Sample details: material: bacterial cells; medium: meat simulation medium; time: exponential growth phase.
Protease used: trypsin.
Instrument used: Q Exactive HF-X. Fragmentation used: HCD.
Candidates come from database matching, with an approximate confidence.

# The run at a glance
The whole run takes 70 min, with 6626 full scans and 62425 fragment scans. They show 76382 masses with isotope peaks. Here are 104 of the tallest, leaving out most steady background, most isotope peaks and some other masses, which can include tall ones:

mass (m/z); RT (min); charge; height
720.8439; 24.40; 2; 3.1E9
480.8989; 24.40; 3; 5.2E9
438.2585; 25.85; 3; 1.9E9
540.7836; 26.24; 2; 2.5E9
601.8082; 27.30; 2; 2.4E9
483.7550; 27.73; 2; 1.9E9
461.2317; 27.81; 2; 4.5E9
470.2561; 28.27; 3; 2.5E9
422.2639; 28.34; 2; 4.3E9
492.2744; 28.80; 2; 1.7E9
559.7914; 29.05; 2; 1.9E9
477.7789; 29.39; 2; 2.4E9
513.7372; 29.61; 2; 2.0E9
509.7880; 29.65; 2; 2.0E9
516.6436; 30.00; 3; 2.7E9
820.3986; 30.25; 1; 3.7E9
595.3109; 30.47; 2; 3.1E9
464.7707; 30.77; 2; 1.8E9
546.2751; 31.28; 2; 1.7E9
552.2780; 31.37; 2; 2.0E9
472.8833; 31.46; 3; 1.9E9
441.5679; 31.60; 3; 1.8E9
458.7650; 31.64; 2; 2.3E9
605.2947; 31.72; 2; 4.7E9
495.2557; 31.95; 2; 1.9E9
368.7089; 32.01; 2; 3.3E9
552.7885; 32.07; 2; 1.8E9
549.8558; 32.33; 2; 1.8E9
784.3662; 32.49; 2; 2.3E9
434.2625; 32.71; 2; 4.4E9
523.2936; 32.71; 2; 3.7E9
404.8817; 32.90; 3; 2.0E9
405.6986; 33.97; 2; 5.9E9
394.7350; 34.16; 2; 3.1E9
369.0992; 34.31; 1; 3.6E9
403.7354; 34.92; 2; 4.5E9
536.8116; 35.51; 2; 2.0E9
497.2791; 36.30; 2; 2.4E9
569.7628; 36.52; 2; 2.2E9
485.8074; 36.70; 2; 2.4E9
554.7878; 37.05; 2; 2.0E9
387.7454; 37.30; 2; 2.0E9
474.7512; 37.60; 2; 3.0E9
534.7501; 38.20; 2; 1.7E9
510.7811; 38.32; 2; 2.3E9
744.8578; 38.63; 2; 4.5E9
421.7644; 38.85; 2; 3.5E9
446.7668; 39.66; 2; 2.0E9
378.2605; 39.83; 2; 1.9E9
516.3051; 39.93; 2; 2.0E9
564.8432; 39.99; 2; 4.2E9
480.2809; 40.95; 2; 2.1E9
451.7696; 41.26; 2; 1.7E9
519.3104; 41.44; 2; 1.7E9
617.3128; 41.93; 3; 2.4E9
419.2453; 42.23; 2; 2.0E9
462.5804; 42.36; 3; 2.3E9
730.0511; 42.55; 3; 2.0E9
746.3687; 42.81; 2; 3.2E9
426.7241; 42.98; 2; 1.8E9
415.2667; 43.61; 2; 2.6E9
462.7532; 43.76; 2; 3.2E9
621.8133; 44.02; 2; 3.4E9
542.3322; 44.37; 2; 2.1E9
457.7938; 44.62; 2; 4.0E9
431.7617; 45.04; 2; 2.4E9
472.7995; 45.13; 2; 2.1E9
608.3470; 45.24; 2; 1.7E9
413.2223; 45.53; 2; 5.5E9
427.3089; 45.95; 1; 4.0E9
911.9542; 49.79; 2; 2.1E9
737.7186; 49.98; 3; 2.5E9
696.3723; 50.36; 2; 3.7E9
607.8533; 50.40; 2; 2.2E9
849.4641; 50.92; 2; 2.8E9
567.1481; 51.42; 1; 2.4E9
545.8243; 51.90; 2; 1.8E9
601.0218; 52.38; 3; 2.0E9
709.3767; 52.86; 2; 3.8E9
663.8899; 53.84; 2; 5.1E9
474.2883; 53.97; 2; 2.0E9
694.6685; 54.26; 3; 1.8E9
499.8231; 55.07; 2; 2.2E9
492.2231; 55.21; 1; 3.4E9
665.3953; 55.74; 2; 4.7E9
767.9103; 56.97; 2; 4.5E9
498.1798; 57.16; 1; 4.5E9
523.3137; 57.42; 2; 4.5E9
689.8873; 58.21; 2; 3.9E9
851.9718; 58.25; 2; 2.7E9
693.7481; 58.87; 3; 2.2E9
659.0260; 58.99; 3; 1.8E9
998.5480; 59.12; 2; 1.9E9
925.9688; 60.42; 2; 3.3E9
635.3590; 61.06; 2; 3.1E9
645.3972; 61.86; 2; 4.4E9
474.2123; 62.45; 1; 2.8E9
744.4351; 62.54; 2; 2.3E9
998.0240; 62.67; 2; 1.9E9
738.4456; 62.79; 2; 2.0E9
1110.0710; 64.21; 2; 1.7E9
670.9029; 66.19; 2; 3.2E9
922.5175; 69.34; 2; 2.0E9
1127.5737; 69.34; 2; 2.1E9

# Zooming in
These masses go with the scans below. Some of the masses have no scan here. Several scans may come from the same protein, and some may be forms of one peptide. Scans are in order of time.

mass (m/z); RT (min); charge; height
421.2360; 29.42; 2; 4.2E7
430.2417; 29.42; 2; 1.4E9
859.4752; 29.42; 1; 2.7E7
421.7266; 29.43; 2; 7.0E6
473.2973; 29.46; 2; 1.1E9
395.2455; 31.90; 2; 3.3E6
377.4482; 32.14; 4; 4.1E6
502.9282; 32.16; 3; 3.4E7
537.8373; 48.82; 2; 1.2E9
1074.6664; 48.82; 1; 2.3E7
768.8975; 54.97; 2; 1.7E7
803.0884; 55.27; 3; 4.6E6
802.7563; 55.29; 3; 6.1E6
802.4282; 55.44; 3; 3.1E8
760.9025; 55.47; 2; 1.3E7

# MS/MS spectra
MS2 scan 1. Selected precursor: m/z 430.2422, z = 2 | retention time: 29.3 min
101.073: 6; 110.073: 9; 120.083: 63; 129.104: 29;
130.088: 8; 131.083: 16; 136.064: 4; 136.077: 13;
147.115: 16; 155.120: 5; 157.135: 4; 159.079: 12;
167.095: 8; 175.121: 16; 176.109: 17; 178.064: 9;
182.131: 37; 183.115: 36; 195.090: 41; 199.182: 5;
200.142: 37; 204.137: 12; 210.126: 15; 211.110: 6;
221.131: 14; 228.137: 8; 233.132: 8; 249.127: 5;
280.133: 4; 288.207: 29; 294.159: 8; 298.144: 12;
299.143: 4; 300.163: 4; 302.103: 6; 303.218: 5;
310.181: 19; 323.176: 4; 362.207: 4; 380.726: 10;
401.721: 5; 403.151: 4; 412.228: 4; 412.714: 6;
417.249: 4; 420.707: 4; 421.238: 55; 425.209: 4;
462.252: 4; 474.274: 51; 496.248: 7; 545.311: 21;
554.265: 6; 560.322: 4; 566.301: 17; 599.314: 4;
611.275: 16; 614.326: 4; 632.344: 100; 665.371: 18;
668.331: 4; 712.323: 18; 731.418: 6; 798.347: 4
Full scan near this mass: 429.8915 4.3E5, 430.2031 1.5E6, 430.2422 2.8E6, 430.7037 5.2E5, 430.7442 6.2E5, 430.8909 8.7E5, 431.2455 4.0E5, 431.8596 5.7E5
ID: QVSAGELR, probability 0.99
Ions assigned: 175.12 -> y1+, 288.21 -> y2+, 417.25 -> y3+, 474.27 -> y4+, 545.31 -> y5+, 632.34 -> y6+, 731.42 -> y7+, 228.14 -> b2+, 210.13 -> b2-H2O+, 211.11 -> b2-NH3+, 298.14 -> b3-NH3+, 554.27 -> b6-H2O+, 668.33 -> b7-NH3+, 101.07 -> a1+, 200.14 -> a2+, 421.24 -> precursor-H2O++, 131.08 -> internal-SA-CO, 159.08 -> internal-SA
Likely also present: FTDADYK [z=2] - 147.12 -> y1+, 249.13 -> b2+, 310.18 -> y2+, 425.21 -> y3+, 496.25 -> y4+, 611.28 -> y5+, 712.32 -> y6+

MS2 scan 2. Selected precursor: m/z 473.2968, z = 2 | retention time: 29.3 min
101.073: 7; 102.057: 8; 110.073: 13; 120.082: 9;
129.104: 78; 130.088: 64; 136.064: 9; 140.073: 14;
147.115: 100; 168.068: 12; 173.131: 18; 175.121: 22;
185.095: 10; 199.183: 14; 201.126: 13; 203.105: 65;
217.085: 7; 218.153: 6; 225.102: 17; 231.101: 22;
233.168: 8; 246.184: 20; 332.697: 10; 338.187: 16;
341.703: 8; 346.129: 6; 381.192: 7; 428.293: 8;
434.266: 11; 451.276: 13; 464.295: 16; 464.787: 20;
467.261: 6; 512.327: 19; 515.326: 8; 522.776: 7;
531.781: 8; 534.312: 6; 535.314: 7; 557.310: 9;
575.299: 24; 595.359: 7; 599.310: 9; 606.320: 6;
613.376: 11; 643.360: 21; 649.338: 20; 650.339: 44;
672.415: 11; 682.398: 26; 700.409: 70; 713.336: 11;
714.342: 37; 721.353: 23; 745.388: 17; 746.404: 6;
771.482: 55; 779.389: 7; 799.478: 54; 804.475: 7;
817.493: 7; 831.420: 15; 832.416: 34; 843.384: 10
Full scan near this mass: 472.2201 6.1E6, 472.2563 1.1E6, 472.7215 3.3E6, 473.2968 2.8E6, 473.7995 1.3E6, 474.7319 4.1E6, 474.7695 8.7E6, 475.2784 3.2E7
ID: RLIETSVK, probability 0.99
Ions assigned: 147.12 -> y1+, 246.18 -> y2+, 434.27 -> y4+, 512.33 -> b4+, 613.38 -> b5+, 700.41 -> b6+, 799.48 -> b7+, 129.10 -> y1-H2O+, 130.09 -> y1-NH3+, 595.36 -> b5-H2O+, 682.40 -> b6-H2O+, 341.70 -> b6-H2O++, 672.42 -> a6+, 771.48 -> a7+, 464.30 -> precursor-H2O++, 464.79 -> precursor-NH3++, 102.06 -> Imm-E

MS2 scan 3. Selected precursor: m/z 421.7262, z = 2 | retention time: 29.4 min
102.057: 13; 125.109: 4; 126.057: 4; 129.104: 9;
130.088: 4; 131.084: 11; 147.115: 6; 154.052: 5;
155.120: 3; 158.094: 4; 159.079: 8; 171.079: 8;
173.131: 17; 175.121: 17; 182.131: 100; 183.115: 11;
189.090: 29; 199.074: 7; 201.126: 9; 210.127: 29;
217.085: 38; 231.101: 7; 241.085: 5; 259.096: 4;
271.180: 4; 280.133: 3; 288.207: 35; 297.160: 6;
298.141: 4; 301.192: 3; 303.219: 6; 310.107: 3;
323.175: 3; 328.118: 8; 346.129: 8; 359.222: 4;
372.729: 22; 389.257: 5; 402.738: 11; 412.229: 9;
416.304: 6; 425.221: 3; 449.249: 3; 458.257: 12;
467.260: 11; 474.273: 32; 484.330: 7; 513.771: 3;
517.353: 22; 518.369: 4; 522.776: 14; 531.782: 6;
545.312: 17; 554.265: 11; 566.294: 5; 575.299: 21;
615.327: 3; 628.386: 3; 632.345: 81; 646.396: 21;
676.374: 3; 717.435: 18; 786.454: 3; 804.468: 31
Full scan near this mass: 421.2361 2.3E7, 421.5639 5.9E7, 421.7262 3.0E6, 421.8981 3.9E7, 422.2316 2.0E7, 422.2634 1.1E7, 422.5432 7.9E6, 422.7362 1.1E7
Compared with scan 1, the neutral mass is about 17.03 Da lighter. Recurring here: scan 1's y1+, y2+, y4+, y5+ and y6+.
ID: [Gln->pyro-Glu]-QVSAGELR, probability 0.99
Ions assigned: 175.12 -> y1+, 288.21 -> y2+, 474.27 -> y4+, 545.31 -> y5+, 632.35 -> y6+, 298.14 -> b3+, 158.09 -> y1-NH3+, 271.18 -> y2-NH3+, 280.13 -> b3-H2O+, 183.12 -> a2+, 102.06 -> Imm-E
Likely also present: LSEESAETLRK [z=3] - 147.12 -> y1+, 201.13 -> b2+, 303.22 -> y2+, 416.30 -> y3+, 517.35 -> y4+, 646.40 -> y5+, 717.44 -> y6+, 804.47 -> y7+

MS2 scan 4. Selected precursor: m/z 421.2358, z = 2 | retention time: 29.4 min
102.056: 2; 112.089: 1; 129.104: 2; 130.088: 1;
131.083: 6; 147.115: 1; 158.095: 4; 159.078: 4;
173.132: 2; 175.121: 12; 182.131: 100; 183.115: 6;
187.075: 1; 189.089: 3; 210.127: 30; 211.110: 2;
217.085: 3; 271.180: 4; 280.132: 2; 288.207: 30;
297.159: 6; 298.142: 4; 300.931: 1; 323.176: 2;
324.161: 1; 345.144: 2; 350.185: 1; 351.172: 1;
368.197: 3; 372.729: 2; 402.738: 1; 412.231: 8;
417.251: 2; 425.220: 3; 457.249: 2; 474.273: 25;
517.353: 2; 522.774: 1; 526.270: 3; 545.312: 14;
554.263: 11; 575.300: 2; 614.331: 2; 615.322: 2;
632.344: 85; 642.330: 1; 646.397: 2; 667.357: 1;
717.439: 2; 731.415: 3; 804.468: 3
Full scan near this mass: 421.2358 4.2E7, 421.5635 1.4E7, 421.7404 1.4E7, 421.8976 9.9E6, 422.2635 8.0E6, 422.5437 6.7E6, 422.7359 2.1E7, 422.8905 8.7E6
ID: unassigned

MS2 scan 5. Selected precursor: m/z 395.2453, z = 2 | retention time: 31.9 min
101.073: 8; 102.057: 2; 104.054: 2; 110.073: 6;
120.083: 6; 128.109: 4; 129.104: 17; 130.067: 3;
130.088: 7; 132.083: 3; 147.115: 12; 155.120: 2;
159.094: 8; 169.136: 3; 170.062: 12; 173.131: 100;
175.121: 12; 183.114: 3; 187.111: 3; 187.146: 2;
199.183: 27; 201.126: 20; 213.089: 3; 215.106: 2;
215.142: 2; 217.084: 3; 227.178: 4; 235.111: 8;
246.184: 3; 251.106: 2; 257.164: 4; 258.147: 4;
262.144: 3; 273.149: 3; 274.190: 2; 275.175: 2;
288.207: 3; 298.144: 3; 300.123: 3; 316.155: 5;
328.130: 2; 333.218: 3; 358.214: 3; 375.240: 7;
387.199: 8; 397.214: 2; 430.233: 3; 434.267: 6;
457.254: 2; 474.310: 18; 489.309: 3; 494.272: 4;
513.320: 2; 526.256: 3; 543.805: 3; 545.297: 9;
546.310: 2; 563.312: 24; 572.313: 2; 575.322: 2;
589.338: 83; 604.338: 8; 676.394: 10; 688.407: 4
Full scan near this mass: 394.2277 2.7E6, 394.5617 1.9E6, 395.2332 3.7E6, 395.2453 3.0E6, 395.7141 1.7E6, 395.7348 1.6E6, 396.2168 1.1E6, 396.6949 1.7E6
Relative to scan 2, the neutral mass is about 156.10 Da lighter. Recurring here: that scan's y1+, y2+ and y4+.
ID: LIETSVK, probability 0.99
Ions assigned: 147.12 -> y1+, 246.18 -> y2+, 333.22 -> y3+, 434.27 -> y4+, 563.31 -> y5+, 676.39 -> y6+, 227.18 -> b2+, 129.10 -> y1-H2O+, 130.09 -> y1-NH3+, 545.30 -> y5-H2O+, 199.18 -> a2+, 102.06 -> Imm-E
Likely also present: TVDVTVR [z=2] - 175.12 -> y1+, 201.13 -> b2+, 274.19 -> y2+, 316.16 -> b3+, 375.24 -> y3+, 474.31 -> y4+, 589.34 -> y5+, 688.41 -> y6+

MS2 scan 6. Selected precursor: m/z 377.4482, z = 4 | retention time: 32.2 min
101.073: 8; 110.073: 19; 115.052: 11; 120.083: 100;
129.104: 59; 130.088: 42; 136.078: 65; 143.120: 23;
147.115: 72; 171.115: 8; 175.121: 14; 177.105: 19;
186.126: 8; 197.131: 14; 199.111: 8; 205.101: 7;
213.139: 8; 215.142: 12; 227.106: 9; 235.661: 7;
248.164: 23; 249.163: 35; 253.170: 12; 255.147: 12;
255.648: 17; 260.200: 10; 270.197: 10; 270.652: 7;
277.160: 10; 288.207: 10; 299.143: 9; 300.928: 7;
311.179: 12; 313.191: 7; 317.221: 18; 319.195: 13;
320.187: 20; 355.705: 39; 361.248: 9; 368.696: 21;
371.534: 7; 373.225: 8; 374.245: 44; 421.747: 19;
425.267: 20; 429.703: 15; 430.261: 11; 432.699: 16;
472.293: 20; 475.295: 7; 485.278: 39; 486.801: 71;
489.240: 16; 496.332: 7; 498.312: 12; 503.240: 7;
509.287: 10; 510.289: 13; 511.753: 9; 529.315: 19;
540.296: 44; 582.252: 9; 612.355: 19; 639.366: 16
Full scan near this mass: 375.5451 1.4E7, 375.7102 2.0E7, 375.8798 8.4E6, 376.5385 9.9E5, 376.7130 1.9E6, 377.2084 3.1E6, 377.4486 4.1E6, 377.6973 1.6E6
ID: IYYHHSGFQGGLK, probability 0.99
Ions assigned: 147.12 -> y1+, 260.20 -> y2+, 317.22 -> y3+, 374.25 -> y4+, 277.16 -> b2+, 429.70 -> b7++, 503.24 -> b8++, 129.10 -> y1-H2O+, 130.09 -> y1-NH3+, 485.28 -> y5-NH3+, 249.16 -> a2+, 101.07 -> Imm-Q, 110.07 -> Imm-H, 120.08 -> Imm-F, 136.08 -> Imm-Y

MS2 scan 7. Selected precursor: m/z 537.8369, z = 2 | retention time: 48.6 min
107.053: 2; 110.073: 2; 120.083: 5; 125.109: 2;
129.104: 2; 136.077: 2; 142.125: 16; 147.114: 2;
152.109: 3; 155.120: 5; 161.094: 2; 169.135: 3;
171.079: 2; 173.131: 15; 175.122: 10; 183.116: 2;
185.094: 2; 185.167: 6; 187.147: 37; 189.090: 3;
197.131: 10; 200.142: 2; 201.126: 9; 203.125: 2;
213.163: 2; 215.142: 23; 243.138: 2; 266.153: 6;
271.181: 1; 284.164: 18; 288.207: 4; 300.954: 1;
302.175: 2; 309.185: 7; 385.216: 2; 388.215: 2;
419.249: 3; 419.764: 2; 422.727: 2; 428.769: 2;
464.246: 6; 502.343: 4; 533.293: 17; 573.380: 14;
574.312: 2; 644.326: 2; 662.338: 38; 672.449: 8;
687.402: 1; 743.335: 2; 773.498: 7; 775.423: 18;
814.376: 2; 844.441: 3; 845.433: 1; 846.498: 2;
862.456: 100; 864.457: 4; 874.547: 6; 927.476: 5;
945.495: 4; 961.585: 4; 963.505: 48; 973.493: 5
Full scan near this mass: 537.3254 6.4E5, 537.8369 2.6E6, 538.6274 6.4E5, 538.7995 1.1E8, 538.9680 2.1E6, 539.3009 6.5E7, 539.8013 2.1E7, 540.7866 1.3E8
ID: LSTTVATILR, probability 0.99
Ions assigned: 175.12 -> y1+, 288.21 -> y2+, 502.34 -> y4+, 573.38 -> y5+, 672.45 -> y6+, 773.50 -> y7+, 874.55 -> y8+, 961.59 -> y9+, 201.13 -> b2+, 302.18 -> b3+, 271.18 -> y2-NH3+, 428.77 -> y8-H2O++, 183.12 -> b2-H2O+, 284.16 -> b3-H2O+, 385.22 -> b4-H2O+, 173.13 -> a2+
Likely also present: ITSIENMIR [z=2] - 215.14 -> b2+, 419.25 -> y3+, 533.29 -> y4+, 662.34 -> y5+, 775.42 -> y6+, 862.46 -> y7+, 963.51 -> y8+

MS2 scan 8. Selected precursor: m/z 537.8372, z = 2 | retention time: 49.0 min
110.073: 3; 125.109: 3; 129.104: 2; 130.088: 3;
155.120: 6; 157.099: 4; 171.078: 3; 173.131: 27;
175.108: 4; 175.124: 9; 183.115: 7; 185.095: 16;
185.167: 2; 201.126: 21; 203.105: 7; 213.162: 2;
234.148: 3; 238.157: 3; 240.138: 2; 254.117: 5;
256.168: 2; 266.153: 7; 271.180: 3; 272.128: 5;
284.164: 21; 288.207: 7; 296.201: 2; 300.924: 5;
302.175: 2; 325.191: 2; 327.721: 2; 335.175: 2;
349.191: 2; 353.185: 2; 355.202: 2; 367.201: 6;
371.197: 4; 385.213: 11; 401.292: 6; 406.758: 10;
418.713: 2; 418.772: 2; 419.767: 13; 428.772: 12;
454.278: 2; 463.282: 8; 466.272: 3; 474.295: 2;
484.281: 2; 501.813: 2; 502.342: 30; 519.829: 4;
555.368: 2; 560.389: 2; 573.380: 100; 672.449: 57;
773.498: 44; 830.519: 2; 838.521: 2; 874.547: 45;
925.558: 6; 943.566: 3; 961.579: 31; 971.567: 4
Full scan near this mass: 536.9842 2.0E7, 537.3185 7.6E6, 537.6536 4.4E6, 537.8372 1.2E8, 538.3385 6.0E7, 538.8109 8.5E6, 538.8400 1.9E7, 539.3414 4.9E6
The same precursor as scan 7 and at about the same time. The peaks in common include scan 7's y1+, y2+, y4+, y5+, y6+, y7+, y8+ and y9+.
ID: LSTTVATILR, probability 0.99
Ions assigned: 175.12 -> y1+, 288.21 -> y2+, 401.29 -> y3+, 502.34 -> y4+, 573.38 -> y5+, 672.45 -> y6+, 773.50 -> y7+, 874.55 -> y8+, 961.58 -> y9+, 201.13 -> b2+, 302.18 -> b3+, 271.18 -> y2-NH3+, 555.37 -> y5-H2O+, 327.72 -> y6-H2O++, 428.77 -> y8-H2O++, 943.57 -> y9-H2O+, 183.12 -> b2-H2O+, 284.16 -> b3-H2O+, 385.21 -> b4-H2O+, 484.28 -> b5-H2O+, 173.13 -> a2+, 175.11 -> internal-TT-CO, 185.10 -> internal-TT-H2O, 203.11 -> internal-TT

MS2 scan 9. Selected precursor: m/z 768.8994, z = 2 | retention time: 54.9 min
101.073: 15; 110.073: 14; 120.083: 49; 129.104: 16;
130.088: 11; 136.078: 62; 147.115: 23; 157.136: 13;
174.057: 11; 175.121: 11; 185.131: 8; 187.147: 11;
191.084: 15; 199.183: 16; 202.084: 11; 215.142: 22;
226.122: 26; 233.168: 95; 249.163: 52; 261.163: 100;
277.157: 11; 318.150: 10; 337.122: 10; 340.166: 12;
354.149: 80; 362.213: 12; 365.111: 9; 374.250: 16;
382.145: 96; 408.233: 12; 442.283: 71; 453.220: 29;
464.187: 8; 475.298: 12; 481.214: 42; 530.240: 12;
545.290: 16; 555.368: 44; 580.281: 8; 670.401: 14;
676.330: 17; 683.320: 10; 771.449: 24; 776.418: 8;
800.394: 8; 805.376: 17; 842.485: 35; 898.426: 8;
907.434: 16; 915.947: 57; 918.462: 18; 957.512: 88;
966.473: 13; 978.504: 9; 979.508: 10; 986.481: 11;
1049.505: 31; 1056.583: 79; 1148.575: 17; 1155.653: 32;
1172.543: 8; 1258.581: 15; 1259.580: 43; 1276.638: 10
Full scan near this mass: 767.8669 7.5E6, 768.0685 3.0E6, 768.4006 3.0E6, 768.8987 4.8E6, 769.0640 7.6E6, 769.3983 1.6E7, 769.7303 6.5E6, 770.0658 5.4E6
ID: W[Dioxidation]YVVDATDIPLGR, probability 0.90
Ions assigned: 175.12 -> y1+, 442.28 -> y4+, 555.37 -> y5+, 670.40 -> y6+, 771.45 -> y7+, 842.49 -> y8+, 957.51 -> y9+, 1056.58 -> y10+, 1155.65 -> y11+, 382.15 -> b2+, 481.21 -> b3+, 580.28 -> b4+, 191.08 -> a1+, 354.15 -> a2+, 453.22 -> a3+, 362.21 -> internal-YVV, 136.08 -> Imm-Y

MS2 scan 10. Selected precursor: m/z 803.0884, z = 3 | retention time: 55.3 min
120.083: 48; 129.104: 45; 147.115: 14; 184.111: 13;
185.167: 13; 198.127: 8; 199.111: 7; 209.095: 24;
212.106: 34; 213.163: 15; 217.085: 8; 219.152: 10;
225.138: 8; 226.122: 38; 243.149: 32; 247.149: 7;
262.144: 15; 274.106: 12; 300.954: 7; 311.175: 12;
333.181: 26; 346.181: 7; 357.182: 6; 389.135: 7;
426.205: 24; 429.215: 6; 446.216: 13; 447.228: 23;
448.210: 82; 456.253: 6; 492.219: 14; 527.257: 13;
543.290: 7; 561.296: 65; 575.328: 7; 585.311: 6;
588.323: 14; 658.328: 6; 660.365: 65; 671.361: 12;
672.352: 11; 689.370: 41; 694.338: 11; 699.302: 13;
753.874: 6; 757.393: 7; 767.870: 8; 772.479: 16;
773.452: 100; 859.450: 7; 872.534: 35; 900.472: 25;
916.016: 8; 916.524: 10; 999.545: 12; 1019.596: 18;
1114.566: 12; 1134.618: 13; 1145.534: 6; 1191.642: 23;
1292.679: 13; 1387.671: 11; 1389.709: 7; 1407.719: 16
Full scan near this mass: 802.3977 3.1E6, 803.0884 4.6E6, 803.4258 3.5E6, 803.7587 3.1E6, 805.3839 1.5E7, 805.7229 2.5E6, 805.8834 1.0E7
ID: NKPTFTPNVDTGDFVIVIN[Deamidated]ADK at M+1, probability 0.90
Ions assigned: 147.12 -> y1+, 262.14 -> y2+, 333.18 -> y3+, 448.21 -> y4+, 561.30 -> y5+, 660.37 -> y6+, 773.45 -> y7+, 1019.60 -> y9+, 1134.62 -> y10+, 1191.64 -> y11+, 1292.68 -> y12+, 1407.72 -> y13+, 859.45 -> y16++, 243.15 -> b2+, 588.32 -> b5+, 689.37 -> b6+, 900.47 -> b8+, 999.55 -> b9+, 1114.57 -> b10+, 1387.67 -> b13+, 694.34 -> b13++, 767.87 -> b14++, 129.10 -> y1-H2O+, 543.29 -> y5-H2O+, 1389.71 -> y13-H2O+, 225.14 -> b2-H2O+, 226.12 -> b2-NH3+, 671.36 -> b6-H2O+, 184.11 -> internal-PN-CO, 185.17 -> internal-VI-CO, 199.11 -> internal-PT, 212.11 -> internal-PN, 213.16 -> internal-VI, 217.09 -> internal-DT, 219.15 -> internal-FV-CO, 247.15 -> internal-FV, 274.11 -> internal-DTG, 311.18 -> internal-PNV, 346.18 -> internal-PTF, 389.14 -> internal-DTGD, 426.21 -> internal-PNVD, 447.23 -> internal-PTFT, 527.26 -> internal-PNVDT, 658.33 -> internal-PTFTPN, 120.08 -> Imm-F

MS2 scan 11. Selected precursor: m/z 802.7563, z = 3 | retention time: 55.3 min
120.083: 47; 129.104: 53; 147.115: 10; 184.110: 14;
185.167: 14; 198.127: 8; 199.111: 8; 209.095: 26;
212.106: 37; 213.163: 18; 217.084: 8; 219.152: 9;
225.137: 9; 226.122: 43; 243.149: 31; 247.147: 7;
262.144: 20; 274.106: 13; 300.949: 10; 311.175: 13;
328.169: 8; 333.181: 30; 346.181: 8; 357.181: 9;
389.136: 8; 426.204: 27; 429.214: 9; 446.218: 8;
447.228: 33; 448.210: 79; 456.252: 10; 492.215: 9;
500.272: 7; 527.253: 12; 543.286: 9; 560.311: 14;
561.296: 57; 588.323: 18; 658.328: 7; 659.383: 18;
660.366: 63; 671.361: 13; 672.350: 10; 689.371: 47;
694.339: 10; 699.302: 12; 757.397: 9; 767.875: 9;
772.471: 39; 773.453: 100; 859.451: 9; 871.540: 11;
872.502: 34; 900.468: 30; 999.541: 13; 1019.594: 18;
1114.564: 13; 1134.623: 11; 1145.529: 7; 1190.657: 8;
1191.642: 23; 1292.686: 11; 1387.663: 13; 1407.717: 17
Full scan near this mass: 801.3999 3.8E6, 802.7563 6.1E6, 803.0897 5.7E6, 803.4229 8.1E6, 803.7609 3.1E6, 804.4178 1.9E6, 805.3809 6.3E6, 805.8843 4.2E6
ID: NKPTFTPNVDTGDFVIVIN[Deamidated]ADK, probability 0.90
Ions assigned: 147.12 -> y1+, 262.14 -> y2+, 333.18 -> y3+, 448.21 -> y4+, 561.30 -> y5+, 660.37 -> y6+, 773.45 -> y7+, 1019.59 -> y9+, 1134.62 -> y10+, 1191.64 -> y11+, 1292.69 -> y12+, 1407.72 -> y13+, 859.45 -> y16++, 243.15 -> b2+, 588.32 -> b5+, 689.37 -> b6+, 900.47 -> b8+, 999.54 -> b9+, 500.27 -> b9++, 1114.56 -> b10+, 1387.66 -> b13+, 694.34 -> b13++, 767.88 -> b14++, 129.10 -> y1-H2O+, 543.29 -> y5-H2O+, 225.14 -> b2-H2O+, 226.12 -> b2-NH3+, 671.36 -> b6-H2O+, 672.35 -> b6-NH3+, 184.11 -> internal-PN-CO, 185.17 -> internal-VI-CO, 199.11 -> internal-PT, 212.11 -> internal-PN, 213.16 -> internal-VI, 217.08 -> internal-DT, 219.15 -> internal-FV-CO, 247.15 -> internal-FV, 274.11 -> internal-DTG, 311.18 -> internal-PNV, 328.17 -> internal-PTF-H2O, 346.18 -> internal-PTF, 389.14 -> internal-DTGD, 426.20 -> internal-PNVD, 447.23 -> internal-PTFT, 527.25 -> internal-PNVDT, 658.33 -> internal-PTFTPN, 120.08 -> Imm-F

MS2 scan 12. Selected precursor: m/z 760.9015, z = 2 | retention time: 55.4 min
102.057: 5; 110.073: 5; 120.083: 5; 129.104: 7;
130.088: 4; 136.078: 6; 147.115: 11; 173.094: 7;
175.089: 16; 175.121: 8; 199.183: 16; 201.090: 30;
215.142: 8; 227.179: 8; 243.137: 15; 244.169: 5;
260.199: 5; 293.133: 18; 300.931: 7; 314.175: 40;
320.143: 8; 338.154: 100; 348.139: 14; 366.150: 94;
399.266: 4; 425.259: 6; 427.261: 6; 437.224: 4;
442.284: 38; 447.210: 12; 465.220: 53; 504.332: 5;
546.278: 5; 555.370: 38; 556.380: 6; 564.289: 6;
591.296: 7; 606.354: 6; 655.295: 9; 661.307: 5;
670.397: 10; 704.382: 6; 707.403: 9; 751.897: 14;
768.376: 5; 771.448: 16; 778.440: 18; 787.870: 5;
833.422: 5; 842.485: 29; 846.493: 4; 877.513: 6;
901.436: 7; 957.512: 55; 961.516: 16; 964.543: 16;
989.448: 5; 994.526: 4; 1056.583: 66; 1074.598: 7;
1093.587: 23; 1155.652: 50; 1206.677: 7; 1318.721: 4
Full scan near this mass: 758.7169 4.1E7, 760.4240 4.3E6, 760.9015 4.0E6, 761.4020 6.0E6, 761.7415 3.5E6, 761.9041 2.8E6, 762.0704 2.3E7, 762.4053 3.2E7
Against scan 9, this peptide measures about 16.00 Da lighter. The peaks in common include scan 9's y4+, y5+, y6+, y7+, y8+, y9+, y10+ and y11+. Moved by the same mass: scan 9's b2+ to 366.15, b3+ to 465.22, b4+ to 564.29.
ID: W[Oxidation]YVVDATDIPLGR, probability 0.90
Ions assigned: 175.12 -> y1+, 442.28 -> y4+, 555.37 -> y5+, 670.40 -> y6+, 771.45 -> y7+, 842.49 -> y8+, 957.51 -> y9+, 1056.58 -> y10+, 1155.65 -> y11+, 1318.72 -> y12+, 366.15 -> b2+, 465.22 -> b3+, 564.29 -> b4+, 425.26 -> y4-NH3+, 348.14 -> b2-H2O+, 447.21 -> b3-H2O+, 546.28 -> b4-H2O+, 661.31 -> b5-H2O+, 175.09 -> a1+, 338.15 -> a2+, 437.22 -> a3+, 751.90 -> precursor-H2O++, 173.09 -> internal-AT, 314.18 -> internal-VVD, 136.08 -> Imm-Y

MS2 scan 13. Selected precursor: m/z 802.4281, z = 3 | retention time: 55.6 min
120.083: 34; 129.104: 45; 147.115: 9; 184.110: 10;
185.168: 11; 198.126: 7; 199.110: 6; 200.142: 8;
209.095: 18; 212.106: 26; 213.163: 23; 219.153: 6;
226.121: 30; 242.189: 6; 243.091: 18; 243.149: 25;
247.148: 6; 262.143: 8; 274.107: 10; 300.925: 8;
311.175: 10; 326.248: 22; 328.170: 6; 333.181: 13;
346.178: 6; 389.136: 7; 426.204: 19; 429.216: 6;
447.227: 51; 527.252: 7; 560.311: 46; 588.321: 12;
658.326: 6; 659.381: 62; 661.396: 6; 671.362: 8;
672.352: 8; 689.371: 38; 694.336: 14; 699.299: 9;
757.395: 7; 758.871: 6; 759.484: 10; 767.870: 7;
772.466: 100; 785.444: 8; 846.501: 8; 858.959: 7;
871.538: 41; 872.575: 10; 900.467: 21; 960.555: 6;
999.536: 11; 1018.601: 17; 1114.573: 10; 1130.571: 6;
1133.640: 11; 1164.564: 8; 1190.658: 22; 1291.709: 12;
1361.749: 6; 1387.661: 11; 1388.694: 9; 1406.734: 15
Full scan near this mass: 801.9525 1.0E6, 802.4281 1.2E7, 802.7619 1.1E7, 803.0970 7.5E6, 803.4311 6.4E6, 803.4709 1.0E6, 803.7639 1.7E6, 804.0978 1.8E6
Compared with scan 11, the neutral mass is about 0.98 Da lighter. Shared peaks include scan 11's b9+, b10+, b13+, b13++, b14++, y1+, y2+ and y3+. Shifted by that mass: that scan's y4+ to 447.23, y5+ to 560.31, y6+ to 659.38, y7+ to 772.47, y9+ to 1018.60.
ID: NKPTFTPNVDTGDFVIVINADK, probability 0.99
Ions assigned: 147.12 -> y1+, 262.14 -> y2+, 333.18 -> y3+, 447.23 -> y4+, 560.31 -> y5+, 659.38 -> y6+, 772.47 -> y7+, 871.54 -> y8+, 1018.60 -> y9+, 1133.64 -> y10+, 1190.66 -> y11+, 1291.71 -> y12+, 1406.73 -> y13+, 858.96 -> y16++, 243.15 -> b2+, 588.32 -> b5+, 689.37 -> b6+, 900.47 -> b8+, 999.54 -> b9+, 1114.57 -> b10+, 1387.66 -> b13+, 694.34 -> b13++, 767.87 -> b14++, 129.10 -> y1-H2O+, 429.22 -> y4-H2O+, 226.12 -> b2-NH3+, 671.36 -> b6-H2O+, 672.35 -> b6-NH3+, 758.87 -> b14-H2O++, 184.11 -> internal-PN-CO, 185.17 -> internal-VI-CO, 199.11 -> internal-PT, 212.11 -> internal-PN, 213.16 -> internal-VI, 219.15 -> internal-FV-CO, 247.15 -> internal-FV, 274.11 -> internal-DTG, 311.18 -> internal-PNV, 326.25 -> internal-IVI, 328.17 -> internal-PTF-H2O, 346.18 -> internal-PTF, 389.14 -> internal-DTGD, 426.20 -> internal-PNVD, 527.25 -> internal-PNVDT, 658.33 -> internal-PTFTPN, 120.08 -> Imm-F

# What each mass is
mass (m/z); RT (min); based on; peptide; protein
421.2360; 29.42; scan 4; unknown; -
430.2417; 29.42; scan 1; QVSAGELR; rplM
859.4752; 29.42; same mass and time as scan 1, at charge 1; QVSAGELR; rplM
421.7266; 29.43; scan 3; [Gln->pyro-Glu]-QVSAGELR; rplM
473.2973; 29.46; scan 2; RLIETSVK; rplM
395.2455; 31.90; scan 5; LIETSVK; rplM
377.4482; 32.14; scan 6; IYYHHSGFQGGLK; rplM
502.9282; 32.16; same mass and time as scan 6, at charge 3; IYYHHSGFQGGLK; rplM
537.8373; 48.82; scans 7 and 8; LSTTVATILR; rplM
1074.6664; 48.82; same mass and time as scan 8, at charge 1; LSTTVATILR; rplM
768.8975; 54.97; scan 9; W[Dioxidation]YVVDATDIPLGR; rplM
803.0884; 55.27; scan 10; NKPTFTPNVDTGDFVIVIN[Deamidated]ADK at M+1; rplM
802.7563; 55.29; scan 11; NKPTFTPNVDTGDFVIVIN[Deamidated]ADK; rplM
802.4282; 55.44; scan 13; NKPTFTPNVDTGDFVIVINADK; rplM
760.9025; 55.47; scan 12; W[Oxidation]YVVDATDIPLGR; rplM

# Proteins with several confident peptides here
- Scans 1, 2, 3, 5, 6, 7, 8, 9, 10, 11, 12 and 13: 7 peptides of Large ribosomal subunit protein uL13 (rplM, A0AAW9JRP5). These scans cover residues 16-38, 41-62, 74-94 and 100-107 of its 147 residues.